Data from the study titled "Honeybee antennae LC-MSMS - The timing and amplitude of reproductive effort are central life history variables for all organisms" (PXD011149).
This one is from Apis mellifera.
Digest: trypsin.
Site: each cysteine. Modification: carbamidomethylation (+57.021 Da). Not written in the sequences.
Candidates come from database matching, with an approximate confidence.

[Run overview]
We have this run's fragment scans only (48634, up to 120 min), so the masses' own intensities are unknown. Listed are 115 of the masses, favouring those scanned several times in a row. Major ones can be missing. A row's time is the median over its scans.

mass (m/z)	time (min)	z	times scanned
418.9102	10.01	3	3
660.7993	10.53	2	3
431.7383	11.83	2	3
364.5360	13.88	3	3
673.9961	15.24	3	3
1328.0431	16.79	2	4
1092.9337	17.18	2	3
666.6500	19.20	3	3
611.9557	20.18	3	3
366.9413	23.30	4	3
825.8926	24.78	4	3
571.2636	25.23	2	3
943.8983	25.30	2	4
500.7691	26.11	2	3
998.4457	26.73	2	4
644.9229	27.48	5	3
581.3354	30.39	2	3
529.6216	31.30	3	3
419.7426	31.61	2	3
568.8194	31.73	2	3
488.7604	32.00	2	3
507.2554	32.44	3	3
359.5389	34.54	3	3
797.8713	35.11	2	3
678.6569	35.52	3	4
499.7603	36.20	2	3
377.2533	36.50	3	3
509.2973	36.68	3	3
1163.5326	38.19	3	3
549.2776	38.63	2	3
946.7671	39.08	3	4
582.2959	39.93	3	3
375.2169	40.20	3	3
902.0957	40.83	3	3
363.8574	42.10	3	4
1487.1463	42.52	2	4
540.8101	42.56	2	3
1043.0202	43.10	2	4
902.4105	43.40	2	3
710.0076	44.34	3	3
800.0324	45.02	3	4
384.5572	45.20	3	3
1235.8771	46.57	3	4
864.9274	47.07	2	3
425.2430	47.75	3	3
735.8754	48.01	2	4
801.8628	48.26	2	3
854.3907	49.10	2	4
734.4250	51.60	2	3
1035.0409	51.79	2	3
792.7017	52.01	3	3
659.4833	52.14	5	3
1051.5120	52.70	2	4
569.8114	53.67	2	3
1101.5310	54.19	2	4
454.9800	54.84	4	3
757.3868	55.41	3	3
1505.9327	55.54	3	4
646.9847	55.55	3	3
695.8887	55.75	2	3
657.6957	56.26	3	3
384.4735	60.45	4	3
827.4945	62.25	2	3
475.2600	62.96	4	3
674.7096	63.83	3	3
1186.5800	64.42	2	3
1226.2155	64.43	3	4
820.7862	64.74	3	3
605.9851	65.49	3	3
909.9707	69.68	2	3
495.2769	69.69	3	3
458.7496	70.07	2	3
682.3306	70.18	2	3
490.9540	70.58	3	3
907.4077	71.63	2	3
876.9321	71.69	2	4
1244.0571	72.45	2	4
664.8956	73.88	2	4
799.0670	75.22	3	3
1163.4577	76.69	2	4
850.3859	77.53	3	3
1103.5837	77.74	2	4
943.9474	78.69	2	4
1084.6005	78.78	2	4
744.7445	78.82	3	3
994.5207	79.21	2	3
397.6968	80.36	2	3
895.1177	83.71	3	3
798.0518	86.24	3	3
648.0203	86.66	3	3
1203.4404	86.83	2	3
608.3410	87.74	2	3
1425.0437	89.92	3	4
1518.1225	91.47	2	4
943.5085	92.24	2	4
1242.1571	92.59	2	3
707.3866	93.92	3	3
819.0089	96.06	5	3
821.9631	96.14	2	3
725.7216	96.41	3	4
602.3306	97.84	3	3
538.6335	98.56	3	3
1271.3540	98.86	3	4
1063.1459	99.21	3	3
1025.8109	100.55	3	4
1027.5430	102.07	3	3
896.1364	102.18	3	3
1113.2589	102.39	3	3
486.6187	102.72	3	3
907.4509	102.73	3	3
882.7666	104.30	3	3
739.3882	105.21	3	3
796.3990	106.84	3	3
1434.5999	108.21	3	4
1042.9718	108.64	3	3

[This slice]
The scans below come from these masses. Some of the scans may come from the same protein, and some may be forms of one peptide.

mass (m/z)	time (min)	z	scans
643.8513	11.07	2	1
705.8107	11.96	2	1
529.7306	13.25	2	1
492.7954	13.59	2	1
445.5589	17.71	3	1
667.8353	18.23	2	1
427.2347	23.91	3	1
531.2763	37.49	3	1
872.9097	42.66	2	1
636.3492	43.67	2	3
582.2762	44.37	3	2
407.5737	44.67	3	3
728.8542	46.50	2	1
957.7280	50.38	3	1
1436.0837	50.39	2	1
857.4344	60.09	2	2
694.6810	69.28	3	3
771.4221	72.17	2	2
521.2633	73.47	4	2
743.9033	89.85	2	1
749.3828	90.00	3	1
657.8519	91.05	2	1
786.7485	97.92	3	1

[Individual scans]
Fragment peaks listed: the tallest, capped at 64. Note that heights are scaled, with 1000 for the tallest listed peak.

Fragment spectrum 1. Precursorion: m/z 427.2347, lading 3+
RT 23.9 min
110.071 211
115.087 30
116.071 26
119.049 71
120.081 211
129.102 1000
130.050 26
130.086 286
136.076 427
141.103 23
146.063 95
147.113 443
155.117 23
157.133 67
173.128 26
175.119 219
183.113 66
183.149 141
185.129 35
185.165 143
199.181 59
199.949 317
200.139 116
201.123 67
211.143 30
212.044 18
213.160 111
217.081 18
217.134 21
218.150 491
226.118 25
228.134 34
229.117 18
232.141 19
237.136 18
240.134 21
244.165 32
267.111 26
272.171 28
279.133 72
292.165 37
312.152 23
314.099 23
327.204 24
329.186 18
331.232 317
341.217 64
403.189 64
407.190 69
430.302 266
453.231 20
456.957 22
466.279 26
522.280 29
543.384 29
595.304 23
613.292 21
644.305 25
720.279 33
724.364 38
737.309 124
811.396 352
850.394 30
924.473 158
Candidate: YKDSENLVIAK
Estimated probability: 99%
Peak assignments: 129.102 -> y1-H2O, 130.086 -> y1-NH3, 136.076 -> Y immonium, 147.113 -> y1, 200.139 -> y2-H2O, 201.123 -> y2-NH3, 218.150 -> y2, 292.165 -> b2, 327.204 -> int. NLV, 331.232 -> y3, 407.190 -> b3, 430.302 -> y4, 543.384 -> y5, 720.279 -> b6-NH3, 737.309 -> b6, 850.394 -> b7

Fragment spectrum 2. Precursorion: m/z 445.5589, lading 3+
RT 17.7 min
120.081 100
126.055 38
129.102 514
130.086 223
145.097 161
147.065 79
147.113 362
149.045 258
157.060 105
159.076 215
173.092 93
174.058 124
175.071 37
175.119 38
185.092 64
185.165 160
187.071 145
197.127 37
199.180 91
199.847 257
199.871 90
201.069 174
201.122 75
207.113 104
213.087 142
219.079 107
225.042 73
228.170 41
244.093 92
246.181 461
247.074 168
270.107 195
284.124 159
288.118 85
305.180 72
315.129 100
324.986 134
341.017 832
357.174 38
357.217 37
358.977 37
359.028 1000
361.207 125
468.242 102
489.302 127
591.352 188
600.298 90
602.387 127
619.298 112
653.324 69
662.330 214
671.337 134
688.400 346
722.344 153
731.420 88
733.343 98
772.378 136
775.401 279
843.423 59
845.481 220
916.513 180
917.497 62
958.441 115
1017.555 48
Candidate: MDATANELKDVK
Estimated probability: 99%
Peak assignments: 129.102 -> y1-H2O, 130.086 -> y1-NH3, 147.113 -> y1, 219.079 -> a2, 228.170 -> y2-H2O, 246.181 -> y2, 247.074 -> b2, 270.107 -> int. DAT-H2O, 288.118 -> int. DAT, 315.129 -> int. ANE, 357.174 -> int. NEL, 357.217 -> y6-H2O^2, 361.207 -> y3, 489.302 -> y4, 602.387 -> y5, 845.481 -> y7, 916.513 -> y8, 1017.555 -> y9

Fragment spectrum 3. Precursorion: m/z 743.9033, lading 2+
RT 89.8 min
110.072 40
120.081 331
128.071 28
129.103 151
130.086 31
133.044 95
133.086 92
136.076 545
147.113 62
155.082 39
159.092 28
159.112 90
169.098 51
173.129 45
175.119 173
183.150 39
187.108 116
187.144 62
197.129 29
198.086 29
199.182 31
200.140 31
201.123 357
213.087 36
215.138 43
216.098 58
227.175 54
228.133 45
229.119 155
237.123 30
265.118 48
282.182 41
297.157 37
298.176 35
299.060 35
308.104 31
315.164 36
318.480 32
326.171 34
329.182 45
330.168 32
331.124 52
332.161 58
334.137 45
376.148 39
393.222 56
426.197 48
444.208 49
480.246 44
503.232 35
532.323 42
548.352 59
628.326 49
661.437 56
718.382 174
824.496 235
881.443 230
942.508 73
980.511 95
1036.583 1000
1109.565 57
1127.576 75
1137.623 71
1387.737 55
Candidate: VSYTPDYIFLLR
Estimated probability: 99%
Peak assignments: 120.081 -> F immonium, 136.076 -> Y immonium, 159.112 -> a2, 169.098 -> b2-H2O, 175.119 -> y1, 187.108 -> b2, 213.087 -> int. PD, 227.175 -> int. LL, 237.123 -> int. YT-CO, 265.118 -> int. YT, 332.161 -> b3-H2O, 376.148 -> int. PDY, 548.352 -> y4, 661.437 -> y5, 824.496 -> y6, 1036.583 -> y8, 1137.623 -> y9, 1387.737 -> y11

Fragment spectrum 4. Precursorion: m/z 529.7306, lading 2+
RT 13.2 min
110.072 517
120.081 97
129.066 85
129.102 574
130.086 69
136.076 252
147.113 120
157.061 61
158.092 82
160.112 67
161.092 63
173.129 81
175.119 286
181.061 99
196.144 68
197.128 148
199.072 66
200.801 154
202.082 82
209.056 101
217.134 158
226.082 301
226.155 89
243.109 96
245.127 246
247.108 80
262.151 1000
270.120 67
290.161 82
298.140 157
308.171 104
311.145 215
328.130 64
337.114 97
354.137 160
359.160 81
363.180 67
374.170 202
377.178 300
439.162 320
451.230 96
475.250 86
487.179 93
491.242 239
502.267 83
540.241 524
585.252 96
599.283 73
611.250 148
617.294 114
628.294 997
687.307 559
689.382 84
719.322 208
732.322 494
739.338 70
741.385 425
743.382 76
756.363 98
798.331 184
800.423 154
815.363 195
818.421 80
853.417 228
Candidate: ENQFYDSR
Estimated probability: 99%
Peak assignments: 120.081 -> F immonium, 136.076 -> Y immonium, 158.092 -> y1-NH3, 175.119 -> y1, 226.082 -> b2-H2O, 245.127 -> y2-NH3, 262.151 -> y2, 354.137 -> b3-H2O, 377.178 -> y3, 540.241 -> y4, 687.307 -> y5, 815.363 -> y6

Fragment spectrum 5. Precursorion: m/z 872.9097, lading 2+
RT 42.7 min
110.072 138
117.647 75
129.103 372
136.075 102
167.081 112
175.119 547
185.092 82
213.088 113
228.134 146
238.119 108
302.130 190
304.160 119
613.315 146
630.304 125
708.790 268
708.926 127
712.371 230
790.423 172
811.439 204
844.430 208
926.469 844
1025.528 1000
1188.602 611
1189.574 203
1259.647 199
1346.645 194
Candidate: ADDPSAYVDVVETAHR
Estimated probability: 99%
Peak assignments: 110.072 -> H immonium, 136.075 -> Y immonium, 167.081 -> int. PS-H2O, 175.119 -> y1, 185.092 -> int. PS, 213.088 -> int. DP, 613.315 -> y5, 712.371 -> y6, 811.439 -> y7, 926.469 -> y8, 1025.528 -> y9, 1188.602 -> y10, 1259.647 -> y11, 1346.645 -> y12

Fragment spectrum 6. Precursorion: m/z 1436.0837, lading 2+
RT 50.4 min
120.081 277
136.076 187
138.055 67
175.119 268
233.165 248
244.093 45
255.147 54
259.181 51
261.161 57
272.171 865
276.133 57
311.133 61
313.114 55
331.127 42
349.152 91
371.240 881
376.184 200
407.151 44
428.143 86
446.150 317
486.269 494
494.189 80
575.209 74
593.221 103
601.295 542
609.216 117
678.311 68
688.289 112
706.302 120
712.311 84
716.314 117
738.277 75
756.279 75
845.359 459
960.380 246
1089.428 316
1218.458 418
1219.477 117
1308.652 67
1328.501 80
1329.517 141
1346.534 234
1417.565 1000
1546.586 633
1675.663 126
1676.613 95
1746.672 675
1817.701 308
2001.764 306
Candidate: FIDSDGAYGQAAEEAQEEDEDDDVPR
Estimated probability: 99%
Peak assignments: 120.081 -> F immonium, 136.076 -> Y immonium, 175.119 -> y1, 233.165 -> a2, 244.093 -> int. DGA, 255.147 -> y2-NH3, 261.161 -> b2, 272.171 -> y2, 349.152 -> int. YGQ, 371.240 -> y3, 376.184 -> b3, 407.151 -> int. DGAY, 486.269 -> y4, 601.295 -> y5, 678.311 -> a7, 688.289 -> b7-H2O, 706.302 -> b7, 716.314 -> y6, 845.359 -> y7, 960.380 -> y8, 1089.428 -> y9, 1218.458 -> y10, 1328.501 -> y11-H2O, 1329.517 -> y11-NH3, 1346.534 -> y11, 1417.565 -> y12, 1546.586 -> y13, 1675.663 -> y14, 1746.672 -> y15, 1817.701 -> y16

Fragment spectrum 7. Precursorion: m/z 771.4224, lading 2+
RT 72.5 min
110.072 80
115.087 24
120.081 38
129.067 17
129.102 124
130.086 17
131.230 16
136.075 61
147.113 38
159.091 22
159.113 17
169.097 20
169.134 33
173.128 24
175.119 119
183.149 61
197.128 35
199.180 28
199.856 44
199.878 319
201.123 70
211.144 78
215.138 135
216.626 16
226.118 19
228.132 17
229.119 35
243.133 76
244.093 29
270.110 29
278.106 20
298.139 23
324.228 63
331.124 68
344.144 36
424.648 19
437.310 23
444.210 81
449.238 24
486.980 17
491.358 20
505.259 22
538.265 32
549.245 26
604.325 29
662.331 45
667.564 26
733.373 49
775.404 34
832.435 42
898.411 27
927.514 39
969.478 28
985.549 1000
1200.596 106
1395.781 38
Candidate: LSDQLPLIIVCDR
Estimated probability: 99%
Peak assignments: 173.128 -> a2, 175.119 -> y1, 201.123 -> b2, 298.139 -> b3-H2O, 324.228 -> int. LPL, 331.124 -> int. SDQ, 437.310 -> int. LPLI, 444.210 -> b4, 549.245 -> y4, 662.331 -> y5, 985.549 -> y8

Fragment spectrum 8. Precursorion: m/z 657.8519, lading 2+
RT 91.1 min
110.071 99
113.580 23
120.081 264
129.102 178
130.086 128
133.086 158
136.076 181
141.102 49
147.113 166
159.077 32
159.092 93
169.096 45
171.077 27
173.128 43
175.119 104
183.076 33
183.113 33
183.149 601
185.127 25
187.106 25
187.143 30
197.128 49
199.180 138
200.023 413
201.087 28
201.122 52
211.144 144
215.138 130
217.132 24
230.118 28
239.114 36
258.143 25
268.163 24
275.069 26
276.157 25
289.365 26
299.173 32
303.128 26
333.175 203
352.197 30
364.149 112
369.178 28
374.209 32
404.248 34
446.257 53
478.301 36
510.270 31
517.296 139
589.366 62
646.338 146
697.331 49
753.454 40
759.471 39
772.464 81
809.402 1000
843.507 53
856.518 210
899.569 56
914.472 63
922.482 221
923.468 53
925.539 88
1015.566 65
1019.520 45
Candidate: (pyro)-QLAPIYEALGEK
Estimated probability: 99%
Peak assignments: 129.102 -> y1-H2O, 130.086 -> y1-NH3, 136.076 -> Y immonium, 147.113 -> y1, 197.128 -> a2, 258.143 -> y2-H2O, 268.163 -> a3, 276.157 -> y2, 333.175 -> y3, 364.149 -> int. YEA, 446.257 -> y4, 510.270 -> y9^2, 517.296 -> y5, 646.338 -> y6, 809.402 -> y7, 922.482 -> y8

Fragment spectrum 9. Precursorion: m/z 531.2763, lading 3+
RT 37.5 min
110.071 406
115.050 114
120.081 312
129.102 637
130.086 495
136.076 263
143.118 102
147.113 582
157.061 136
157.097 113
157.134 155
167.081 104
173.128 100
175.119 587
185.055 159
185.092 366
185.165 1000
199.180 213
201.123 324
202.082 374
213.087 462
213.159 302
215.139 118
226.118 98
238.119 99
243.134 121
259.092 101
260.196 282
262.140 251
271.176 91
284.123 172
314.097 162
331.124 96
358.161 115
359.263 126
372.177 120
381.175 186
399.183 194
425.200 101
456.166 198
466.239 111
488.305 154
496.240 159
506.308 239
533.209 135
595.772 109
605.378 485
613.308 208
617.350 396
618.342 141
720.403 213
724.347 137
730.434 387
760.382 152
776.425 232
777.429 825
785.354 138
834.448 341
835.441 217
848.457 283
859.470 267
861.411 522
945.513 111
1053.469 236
Candidate: VLVGTNFHEVAYDK
Estimated probability: 99%
Peak assignments: 110.071 -> H immonium, 120.081 -> F immonium, 129.102 -> y1-H2O, 130.086 -> y1-NH3, 136.076 -> Y immonium, 147.113 -> y1, 185.165 -> a2, 213.159 -> b2, 262.140 -> y2, 425.200 -> y3, 496.240 -> y4, 724.347 -> y6, 861.411 -> y7

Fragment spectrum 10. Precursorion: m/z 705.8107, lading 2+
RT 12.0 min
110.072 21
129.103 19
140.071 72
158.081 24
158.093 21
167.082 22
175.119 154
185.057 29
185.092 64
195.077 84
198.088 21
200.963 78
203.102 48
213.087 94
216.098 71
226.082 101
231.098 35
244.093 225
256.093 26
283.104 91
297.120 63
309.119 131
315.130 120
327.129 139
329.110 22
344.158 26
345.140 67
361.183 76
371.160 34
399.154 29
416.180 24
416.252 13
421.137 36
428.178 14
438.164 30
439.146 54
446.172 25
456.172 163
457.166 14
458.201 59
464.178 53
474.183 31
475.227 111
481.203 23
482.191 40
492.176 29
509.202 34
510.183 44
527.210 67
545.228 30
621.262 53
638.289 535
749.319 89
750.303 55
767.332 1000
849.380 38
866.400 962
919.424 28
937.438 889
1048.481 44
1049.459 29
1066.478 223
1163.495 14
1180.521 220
Candidate: ETNEAVEYNGER
Estimated probability: 99%
Peak assignments: 158.093 -> y1-NH3, 175.119 -> y1, 198.088 -> int. TN-H2O, 203.102 -> a2, 213.087 -> b2-H2O, 216.098 -> int. TN, 226.082 -> int. NE-H2O, 231.098 -> b2, 244.093 -> int. NE, 297.120 -> int. NEA-H2O, 315.130 -> int. NEA, 327.129 -> b3-H2O, 344.158 -> y3-NH3, 345.140 -> b3, 361.183 -> y3, 416.180 -> int. TNEA, 456.172 -> b4-H2O, 458.201 -> y4-NH3, 464.178 -> int. EYNG, 474.183 -> b4, 475.227 -> y4, 527.210 -> b5-H2O, 621.262 -> y5-NH3, 638.289 -> y5, 749.319 -> y6-H2O, 750.303 -> y6-NH3, 767.332 -> y6, 849.380 -> y7-NH3, 866.400 -> y7, 919.424 -> y8-H2O, 937.438 -> y8, 1049.459 -> y9-NH3, 1066.478 -> y9, 1163.495 -> y10-NH3, 1180.521 -> y10

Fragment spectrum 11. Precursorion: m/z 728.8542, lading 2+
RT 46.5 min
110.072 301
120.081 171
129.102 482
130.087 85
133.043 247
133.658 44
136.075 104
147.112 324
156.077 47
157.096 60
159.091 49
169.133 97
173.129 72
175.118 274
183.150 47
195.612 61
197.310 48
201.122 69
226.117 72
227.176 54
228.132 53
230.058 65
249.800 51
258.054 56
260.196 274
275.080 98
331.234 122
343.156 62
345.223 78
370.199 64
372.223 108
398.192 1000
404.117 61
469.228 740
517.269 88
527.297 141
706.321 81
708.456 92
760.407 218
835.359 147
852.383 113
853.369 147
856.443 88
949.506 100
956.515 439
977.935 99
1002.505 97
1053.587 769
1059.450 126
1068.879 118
Candidate: CNEPPVWSQLAR
Estimated probability: 90%
Peak assignments: 133.043 -> a1, 159.091 -> W immonium, 175.118 -> y1, 258.054 -> b2-NH3, 275.080 -> b2, 404.117 -> b3, 527.297 -> y9^2, 760.407 -> y6, 956.515 -> y8, 1053.587 -> y9

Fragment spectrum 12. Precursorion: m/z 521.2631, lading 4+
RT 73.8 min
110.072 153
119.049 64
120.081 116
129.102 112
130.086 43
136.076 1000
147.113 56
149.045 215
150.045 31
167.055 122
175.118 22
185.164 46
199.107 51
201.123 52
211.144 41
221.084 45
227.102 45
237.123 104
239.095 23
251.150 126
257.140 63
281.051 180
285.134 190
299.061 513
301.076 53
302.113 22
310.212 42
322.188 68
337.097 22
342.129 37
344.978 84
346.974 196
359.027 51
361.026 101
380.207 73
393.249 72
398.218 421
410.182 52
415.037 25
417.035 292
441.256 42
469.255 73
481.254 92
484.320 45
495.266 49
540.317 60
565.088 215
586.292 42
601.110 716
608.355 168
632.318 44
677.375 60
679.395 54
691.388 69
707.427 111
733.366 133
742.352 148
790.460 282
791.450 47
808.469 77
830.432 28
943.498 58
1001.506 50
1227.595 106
Candidate: HFLTQDLPEDWDKNPVK
Estimated probability: 90%
Peak assignments: 110.072 -> H immonium, 120.081 -> F immonium, 129.102 -> y1-H2O, 130.086 -> y1-NH3, 147.113 -> y1, 257.140 -> a2, 285.134 -> b2, 380.207 -> b3-H2O, 398.218 -> b3, 481.254 -> b4-H2O, 742.352 -> b6, 1001.506 -> y8, 1227.595 -> y10

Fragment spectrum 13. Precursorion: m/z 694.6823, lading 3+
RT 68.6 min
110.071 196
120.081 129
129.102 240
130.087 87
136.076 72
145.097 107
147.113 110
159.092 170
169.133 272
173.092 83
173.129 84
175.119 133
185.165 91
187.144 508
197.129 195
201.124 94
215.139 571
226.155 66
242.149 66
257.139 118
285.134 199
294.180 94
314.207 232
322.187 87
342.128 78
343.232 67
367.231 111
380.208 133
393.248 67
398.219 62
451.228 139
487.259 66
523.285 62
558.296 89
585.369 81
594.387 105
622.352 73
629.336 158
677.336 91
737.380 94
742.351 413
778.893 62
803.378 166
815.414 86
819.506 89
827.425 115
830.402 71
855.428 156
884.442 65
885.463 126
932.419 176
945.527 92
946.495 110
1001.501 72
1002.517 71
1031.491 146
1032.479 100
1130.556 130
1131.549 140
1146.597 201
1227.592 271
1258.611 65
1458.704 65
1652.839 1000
The same neutral mass as scan 12, in a different charge state, but 5 min earlier. Shared peaks include that scan's b2, b3, b6, y1, y8 and y10.
Candidate: HFLTQDLPEDWDKNPVK
Estimated probability: 99%
Peak assignments: 110.071 -> H immonium, 120.081 -> F immonium, 129.102 -> y1-H2O, 130.087 -> y1-NH3, 147.113 -> y1, 159.092 -> W immonium, 257.139 -> a2, 285.134 -> b2, 342.128 -> int. PED, 343.232 -> y3, 380.208 -> b3-H2O, 398.219 -> b3, 585.369 -> y5, 742.351 -> b6, 855.428 -> b7, 1001.501 -> y8, 1130.556 -> y9, 1227.592 -> y10
Probably mixed in: TIVIPPSLQVVEGHSAEFR [z=3] - 175.119 -> y1, 215.139 -> b2, 314.207 -> b3, 322.187 -> y2, 451.228 -> y3, 803.378 -> y7, 932.419 -> y8, 1031.491 -> y9, 1258.611 -> y11, 1652.839 -> y15

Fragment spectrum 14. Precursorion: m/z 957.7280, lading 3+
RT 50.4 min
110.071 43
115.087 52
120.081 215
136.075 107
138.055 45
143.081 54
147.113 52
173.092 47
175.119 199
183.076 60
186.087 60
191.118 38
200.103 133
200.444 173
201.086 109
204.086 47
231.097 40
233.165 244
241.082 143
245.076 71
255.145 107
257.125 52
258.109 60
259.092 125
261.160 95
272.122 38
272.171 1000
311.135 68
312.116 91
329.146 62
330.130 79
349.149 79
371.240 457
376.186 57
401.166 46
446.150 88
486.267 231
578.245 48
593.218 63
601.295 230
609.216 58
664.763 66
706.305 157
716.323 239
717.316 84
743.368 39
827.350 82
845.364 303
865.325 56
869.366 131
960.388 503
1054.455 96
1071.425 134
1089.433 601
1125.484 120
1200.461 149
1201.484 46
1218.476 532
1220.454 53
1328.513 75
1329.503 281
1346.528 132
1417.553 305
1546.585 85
The same neutral mass as scan 6, at another charge and at about the same time. The peaks in common include that scan's y4, y5, y6, y7, y8, y9, y10 and y11.
Candidate: FIDSDGAYGQAAEEAQEEDEDDDVPR
Estimated probability: 99%
Peak assignments: 115.087 -> int. AA-CO, 120.081 -> F immonium, 136.075 -> Y immonium, 143.081 -> int. AA, 173.092 -> int. AE-CO, 175.119 -> y1, 183.076 -> int. AE-H2O, 186.087 -> int. GQ, 200.103 -> int. QA, 201.086 -> int. AE, 231.097 -> int. EE-CO, 233.165 -> a2, 241.082 -> int. EE-H2O, 245.076 -> int. ED, 255.145 -> y2-NH3, 257.125 -> int. GQA, 258.109 -> int. QE, 259.092 -> int. EE, 261.160 -> b2, 272.122 -> int. AAE, 272.171 -> y2, 311.135 -> int. EAQ-H2O, 312.116 -> int. AEE-H2O, 329.146 -> int. EAQ, 330.130 -> int. AEE, 349.149 -> int. YGQ, 371.240 -> y3, 376.186 -> b3, 401.166 -> int. AAEE, 486.267 -> y4, 578.245 -> b5, 601.295 -> y5, 664.763 -> y11-H2O^2, 706.305 -> b7, 716.323 -> y6, 827.350 -> y7-H2O, 845.364 -> y7, 869.366 -> b8, 960.388 -> y8, 1054.455 -> b10, 1071.425 -> y9-H2O, 1089.433 -> y9, 1125.484 -> b11, 1200.461 -> y10-H2O, 1218.476 -> y10, 1328.513 -> y11-H2O, 1329.503 -> y11-NH3, 1346.528 -> y11

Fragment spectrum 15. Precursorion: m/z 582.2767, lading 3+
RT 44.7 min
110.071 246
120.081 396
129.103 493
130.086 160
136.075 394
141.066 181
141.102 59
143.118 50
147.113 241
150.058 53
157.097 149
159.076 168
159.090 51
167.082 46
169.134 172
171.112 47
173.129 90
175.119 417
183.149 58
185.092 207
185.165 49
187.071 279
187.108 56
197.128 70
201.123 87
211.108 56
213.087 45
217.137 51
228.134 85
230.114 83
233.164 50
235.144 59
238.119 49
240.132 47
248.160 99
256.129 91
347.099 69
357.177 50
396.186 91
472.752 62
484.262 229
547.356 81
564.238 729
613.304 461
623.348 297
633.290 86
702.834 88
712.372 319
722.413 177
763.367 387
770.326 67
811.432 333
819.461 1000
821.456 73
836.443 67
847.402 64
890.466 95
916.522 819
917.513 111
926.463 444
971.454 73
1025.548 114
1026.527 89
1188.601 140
Same neutral mass as scan 5, at another charge, but 2 min later. The peaks in common include that scan's y1, y5, y6, y7, y8, y9 and y10.
Candidate: ADDPSAYVDVVETAHR
Estimated probability: 99%
Peak assignments: 110.071 -> H immonium, 136.075 -> Y immonium, 159.076 -> a2, 175.119 -> y1, 187.071 -> b2, 238.119 -> int. PSA-H2O, 256.129 -> int. PSA, 484.262 -> y4, 613.304 -> y5, 633.290 -> int. PSAYVD, 712.372 -> y6, 811.432 -> y7, 926.463 -> y8, 1025.548 -> y9, 1188.601 -> y10

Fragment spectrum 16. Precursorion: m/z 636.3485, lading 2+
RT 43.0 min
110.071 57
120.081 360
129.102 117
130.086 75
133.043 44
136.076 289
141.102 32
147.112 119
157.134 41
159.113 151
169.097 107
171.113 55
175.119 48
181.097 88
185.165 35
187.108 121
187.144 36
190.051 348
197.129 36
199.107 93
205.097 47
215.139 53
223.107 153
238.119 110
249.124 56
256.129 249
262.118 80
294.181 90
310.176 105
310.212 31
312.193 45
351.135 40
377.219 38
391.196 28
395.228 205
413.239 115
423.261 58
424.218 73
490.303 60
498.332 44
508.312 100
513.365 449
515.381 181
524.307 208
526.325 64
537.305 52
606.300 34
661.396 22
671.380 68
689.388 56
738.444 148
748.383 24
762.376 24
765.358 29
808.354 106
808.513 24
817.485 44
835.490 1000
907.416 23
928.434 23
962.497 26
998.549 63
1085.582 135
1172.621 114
Candidate: VSSYPTITLYK
Estimated probability: 99%
Peak assignments: 129.102 -> y1-H2O, 130.086 -> y1-NH3, 136.076 -> Y immonium, 147.112 -> y1, 159.113 -> a2, 169.097 -> b2-H2O, 171.113 -> int. PT-CO, 181.097 -> int. PT-H2O, 187.108 -> b2, 187.144 -> int. TI-CO, 197.129 -> int. TI-H2O, 199.107 -> int. PT, 215.139 -> int. TI, 256.129 -> b3-H2O, 294.181 -> int. PTI-H2O, 310.176 -> y2, 312.193 -> int. PTI, 413.239 -> int. PTIT, 423.261 -> y3, 524.307 -> y4, 526.325 -> int. PTITL, 689.388 -> int. PTITLY, 738.444 -> y6, 748.383 -> b7, 817.485 -> y7-H2O, 835.490 -> y7, 998.549 -> y8, 1085.582 -> y9, 1172.621 -> y10

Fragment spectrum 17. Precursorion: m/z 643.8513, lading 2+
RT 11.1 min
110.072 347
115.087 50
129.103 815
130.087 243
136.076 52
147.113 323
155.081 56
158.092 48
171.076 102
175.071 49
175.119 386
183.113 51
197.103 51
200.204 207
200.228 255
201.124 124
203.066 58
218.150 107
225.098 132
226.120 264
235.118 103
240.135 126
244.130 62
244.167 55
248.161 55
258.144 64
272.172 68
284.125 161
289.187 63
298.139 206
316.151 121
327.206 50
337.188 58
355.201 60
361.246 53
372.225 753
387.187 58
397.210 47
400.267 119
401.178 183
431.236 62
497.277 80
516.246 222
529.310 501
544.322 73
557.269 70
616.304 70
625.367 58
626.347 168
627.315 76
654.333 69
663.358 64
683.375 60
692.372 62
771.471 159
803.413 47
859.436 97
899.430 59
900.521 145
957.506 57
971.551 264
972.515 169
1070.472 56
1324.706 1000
Candidate: DSLAEKPTGVAAK
Estimated probability: 99%
Peak assignments: 129.103 -> y1-H2O, 130.087 -> y1-NH3, 147.113 -> y1, 175.071 -> a2, 201.124 -> y2-NH3, 203.066 -> b2, 218.150 -> y2, 240.135 -> int. TGV-H2O, 258.144 -> int. TGV, 289.187 -> y3, 298.139 -> b3-H2O, 316.151 -> b3, 337.188 -> int. EKP-H2O, 355.201 -> int. EKP, 387.187 -> b4, 625.367 -> y7-H2O, 626.347 -> y7-NH3, 771.471 -> y8, 900.521 -> y9, 971.551 -> y10

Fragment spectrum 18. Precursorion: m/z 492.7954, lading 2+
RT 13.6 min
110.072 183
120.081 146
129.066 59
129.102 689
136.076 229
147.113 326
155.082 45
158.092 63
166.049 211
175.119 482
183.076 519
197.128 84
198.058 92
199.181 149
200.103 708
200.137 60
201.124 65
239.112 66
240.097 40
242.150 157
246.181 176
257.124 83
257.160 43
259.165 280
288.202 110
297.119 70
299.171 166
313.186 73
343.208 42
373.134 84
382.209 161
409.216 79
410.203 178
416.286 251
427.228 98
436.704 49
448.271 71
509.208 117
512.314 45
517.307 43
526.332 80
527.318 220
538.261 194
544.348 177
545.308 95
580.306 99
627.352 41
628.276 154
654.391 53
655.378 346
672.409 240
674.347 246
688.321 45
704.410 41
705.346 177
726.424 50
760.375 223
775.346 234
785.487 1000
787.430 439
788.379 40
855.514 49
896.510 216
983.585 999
Candidate: AQLQQGLVK
Estimated probability: 99%
Peak assignments: 129.102 -> y1-H2O, 147.113 -> y1, 183.076 -> b2-NH3, 200.103 -> b2, 246.181 -> y2, 299.171 -> int. QGL, 313.186 -> b3, 416.286 -> y4, 427.228 -> int. LQQG, 527.318 -> y5-NH3, 544.348 -> y5, 655.378 -> y6-NH3, 672.409 -> y6, 785.487 -> y7

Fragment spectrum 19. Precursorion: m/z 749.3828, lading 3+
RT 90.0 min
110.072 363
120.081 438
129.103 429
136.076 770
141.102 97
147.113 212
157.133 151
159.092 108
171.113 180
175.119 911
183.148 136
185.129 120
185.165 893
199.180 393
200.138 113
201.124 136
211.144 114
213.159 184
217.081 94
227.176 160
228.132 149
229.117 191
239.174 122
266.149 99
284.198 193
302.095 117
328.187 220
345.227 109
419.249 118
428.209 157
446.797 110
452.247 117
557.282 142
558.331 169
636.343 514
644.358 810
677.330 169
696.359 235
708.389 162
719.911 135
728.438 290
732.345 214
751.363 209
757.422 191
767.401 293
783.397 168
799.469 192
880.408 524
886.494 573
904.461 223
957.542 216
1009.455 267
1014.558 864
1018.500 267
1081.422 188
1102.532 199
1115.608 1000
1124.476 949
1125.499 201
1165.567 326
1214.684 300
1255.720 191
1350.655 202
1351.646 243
Candidate: AINEALNGLLIDEEDYQGLR
Estimated probability: 99%
Peak assignments: 136.076 -> Y immonium, 157.133 -> a2, 175.119 -> y1, 185.129 -> b2, 284.198 -> int. GLL, 345.227 -> y3, 428.209 -> b4, 636.343 -> y5, 751.363 -> y6, 783.397 -> b8, 880.408 -> y7, 1009.455 -> y8, 1124.476 -> y9, 1350.655 -> y11
Probably mixed in: VIDMYSDAWFNHAAYTSVR [z=3] - 213.159 -> b2, 328.187 -> b3, 767.401 -> y7, 904.461 -> y8, 1018.500 -> y9, 1165.567 -> y10, 1351.646 -> y11

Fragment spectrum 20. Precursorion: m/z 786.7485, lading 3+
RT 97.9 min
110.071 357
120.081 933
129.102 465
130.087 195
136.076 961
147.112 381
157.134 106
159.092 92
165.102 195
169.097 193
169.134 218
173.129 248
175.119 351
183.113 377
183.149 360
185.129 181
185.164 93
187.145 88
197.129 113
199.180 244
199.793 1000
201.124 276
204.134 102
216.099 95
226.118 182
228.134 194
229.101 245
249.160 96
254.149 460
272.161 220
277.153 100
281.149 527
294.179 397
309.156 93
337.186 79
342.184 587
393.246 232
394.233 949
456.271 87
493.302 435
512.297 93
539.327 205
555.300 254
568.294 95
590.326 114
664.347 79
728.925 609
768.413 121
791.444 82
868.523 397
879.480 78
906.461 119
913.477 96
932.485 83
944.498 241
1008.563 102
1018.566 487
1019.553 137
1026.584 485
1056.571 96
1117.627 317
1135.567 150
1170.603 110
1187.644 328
Candidate: no confident match

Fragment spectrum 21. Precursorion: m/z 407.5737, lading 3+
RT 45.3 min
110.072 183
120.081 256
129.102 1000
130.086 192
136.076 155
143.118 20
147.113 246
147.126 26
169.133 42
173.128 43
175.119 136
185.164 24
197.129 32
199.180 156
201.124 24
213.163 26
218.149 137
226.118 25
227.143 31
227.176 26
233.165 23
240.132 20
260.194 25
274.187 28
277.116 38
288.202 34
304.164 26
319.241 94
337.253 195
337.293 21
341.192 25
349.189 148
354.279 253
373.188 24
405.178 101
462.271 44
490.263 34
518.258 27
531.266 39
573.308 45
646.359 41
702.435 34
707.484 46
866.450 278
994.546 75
Candidate: IIKFEQIMAK
Estimated probability: 95%
Peak assignments: 120.081 -> F immonium, 129.102 -> y1-H2O, 130.086 -> y1-NH3, 147.113 -> y1, 169.133 -> b3-H2O^2, 199.180 -> a2, 201.124 -> y2-NH3, 218.149 -> y2, 227.176 -> b2, 277.116 -> int. FE, 337.253 -> b3-H2O, 349.189 -> y3, 373.188 -> int. QIM, 405.178 -> int. FEQ, 462.271 -> y4, 518.258 -> int. FEQI, 573.308 -> y5-NH3, 866.450 -> y7, 994.546 -> y8

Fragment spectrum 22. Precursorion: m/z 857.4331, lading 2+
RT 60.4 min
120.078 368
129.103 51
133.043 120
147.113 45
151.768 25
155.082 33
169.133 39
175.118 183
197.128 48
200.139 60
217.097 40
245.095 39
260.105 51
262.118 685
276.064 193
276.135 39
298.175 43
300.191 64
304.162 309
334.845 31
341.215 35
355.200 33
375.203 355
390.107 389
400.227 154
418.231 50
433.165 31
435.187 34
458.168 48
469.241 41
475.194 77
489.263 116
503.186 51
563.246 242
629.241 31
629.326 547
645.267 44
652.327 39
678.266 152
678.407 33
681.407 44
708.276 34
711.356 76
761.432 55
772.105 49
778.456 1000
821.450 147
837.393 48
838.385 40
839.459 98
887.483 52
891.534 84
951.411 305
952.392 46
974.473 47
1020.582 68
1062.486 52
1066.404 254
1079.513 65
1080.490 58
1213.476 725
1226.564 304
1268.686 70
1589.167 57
Candidate: FNLLFQNGQYAEAAK
Estimated probability: 99%
Peak assignments: 129.103 -> y1-H2O, 147.113 -> y1, 200.139 -> y2-H2O, 245.095 -> b2-NH3, 262.118 -> b2, 341.215 -> int. NLL, 375.203 -> b3, 400.227 -> y4-H2O, 418.231 -> y4, 435.187 -> int. YAEA, 489.263 -> y5, 652.327 -> y6, 1062.486 -> y10-NH3, 1079.513 -> y10, 1226.564 -> y11
Probably mixed in: CDNIFDCLDGSDER [z=2] - 175.118 -> y1, 276.064 -> b2, 304.162 -> y2, 390.107 -> b3, 563.246 -> y5, 678.266 -> y6, 1066.404 -> y9, 1213.476 -> y10

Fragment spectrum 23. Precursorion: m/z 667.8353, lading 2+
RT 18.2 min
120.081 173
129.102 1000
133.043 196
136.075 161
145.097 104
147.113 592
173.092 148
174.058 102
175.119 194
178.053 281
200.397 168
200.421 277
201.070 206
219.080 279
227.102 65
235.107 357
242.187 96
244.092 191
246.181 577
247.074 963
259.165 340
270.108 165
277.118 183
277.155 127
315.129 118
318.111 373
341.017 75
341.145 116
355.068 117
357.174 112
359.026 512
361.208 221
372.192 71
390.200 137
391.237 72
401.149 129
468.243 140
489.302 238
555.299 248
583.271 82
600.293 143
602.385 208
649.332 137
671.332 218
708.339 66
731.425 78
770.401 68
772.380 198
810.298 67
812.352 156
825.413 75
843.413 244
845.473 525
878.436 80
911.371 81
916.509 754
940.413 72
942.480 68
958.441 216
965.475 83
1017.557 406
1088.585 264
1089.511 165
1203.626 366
The same neutral mass as scan 2, at another charge. The peaks in common include that scan's y1, y2, y3, y4, y5, y7, y8 and y9.
Candidate: MDATANELKDVK
Estimated probability: 99%
Peak assignments: 129.102 -> y1-H2O, 145.097 -> int. AT-CO, 147.113 -> y1, 173.092 -> int. AT, 219.080 -> a2, 242.187 -> int. LK, 244.092 -> int. NE, 246.181 -> y2, 247.074 -> b2, 315.129 -> int. ANE, 318.111 -> b3, 357.174 -> int. NEL, 361.208 -> y3, 401.149 -> b4-H2O, 489.302 -> y4, 602.385 -> y5, 731.425 -> y6, 845.473 -> y7, 916.509 -> y8, 1017.557 -> y9, 1088.585 -> y10, 1203.626 -> y11

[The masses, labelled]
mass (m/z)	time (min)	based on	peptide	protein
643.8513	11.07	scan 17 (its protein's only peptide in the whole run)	DSLAEKPTGVAAK	WD repeat-containing protein 47 isoform X1 (A0A7M7IKZ3) (rests on one peptide)
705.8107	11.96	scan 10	ETNEAVEYNGER	Protein disulfide-isomerase (A0A7M7SQD3)
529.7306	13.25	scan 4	ENQFYDSR	Clathrin heavy chain (A0A7M7RB98)
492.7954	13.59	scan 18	AQLQQGLVK	Clathrin heavy chain (A0A7M7RB98)
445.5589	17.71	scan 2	MDATANELKDVK	Protein disulfide-isomerase (A0A7M7SQD3)
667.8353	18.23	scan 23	MDATANELKDVK	Protein disulfide-isomerase (A0A7M7SQD3)
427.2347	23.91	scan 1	YKDSENLVIAK	Protein disulfide-isomerase (A0A7M7SQD3)
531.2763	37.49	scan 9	VLVGTNFHEVAYDK	Protein disulfide-isomerase (A0A7M7SQD3)
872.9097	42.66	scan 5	ADDPSAYVDVVETAHR	Clathrin heavy chain (A0A7M7RB98)
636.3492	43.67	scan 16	VSSYPTITLYK	Protein disulfide-isomerase (A0A7M7SQD3)
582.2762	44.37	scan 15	ADDPSAYVDVVETAHR	Clathrin heavy chain (A0A7M7RB98)
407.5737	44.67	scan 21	IIKFEQIMAK	Protein disulfide-isomerase (A0A7M7SQD3)
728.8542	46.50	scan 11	CNEPPVWSQLAR	Clathrin heavy chain (A0A7M7RB98)
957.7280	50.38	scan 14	FIDSDGAYGQAAEEAQEEDEDDDVPR	Protein disulfide-isomerase (A0A7M7SQD3)
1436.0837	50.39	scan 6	FIDSDGAYGQAAEEAQEEDEDDDVPR	Protein disulfide-isomerase (A0A7M7SQD3)
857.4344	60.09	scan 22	FNLLFQNGQYAEAAK	Clathrin heavy chain (A0A7M7RB98)
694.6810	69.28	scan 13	HFLTQDLPEDWDKNPVK	Protein disulfide-isomerase (A0A7M7SQD3)
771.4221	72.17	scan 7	LSDQLPLIIVCDR	Clathrin heavy chain (A0A7M7RB98)
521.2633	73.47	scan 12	HFLTQDLPEDWDKNPVK	Protein disulfide-isomerase (A0A7M7SQD3)
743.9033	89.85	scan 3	VSYTPDYIFLLR	Clathrin heavy chain (A0A7M7RB98)
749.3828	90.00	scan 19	AINEALNGLLIDEEDYQGLR	Clathrin heavy chain (A0A7M7RB98)
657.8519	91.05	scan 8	(pyro)-QLAPIYEALGEK	Protein disulfide-isomerase (A0A7M7SQD3)
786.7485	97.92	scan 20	unlabelled	-

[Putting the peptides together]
- Scans 1, 2, 6, 8, 9, 10, 12, 13, 14, 16, 21 and 23: 9 peptides of Protein disulfide-isomerase (LOC551435, A0A7M7SQD3). These scans cover residues 315-324, 352-382, 400-445, 447-458 and 466-491 of its 495 residues.
- Scans 3, 4, 5, 7, 11, 15, 18, 19 and 22: 8 peptides of Clathrin heavy chain (550716, A0A7M7RB98). These scans cover residues 368-382, 508-519, 768-780, 896-903, 1102-1122, 1131-1146 and 1462-1481 of its 1678 residues.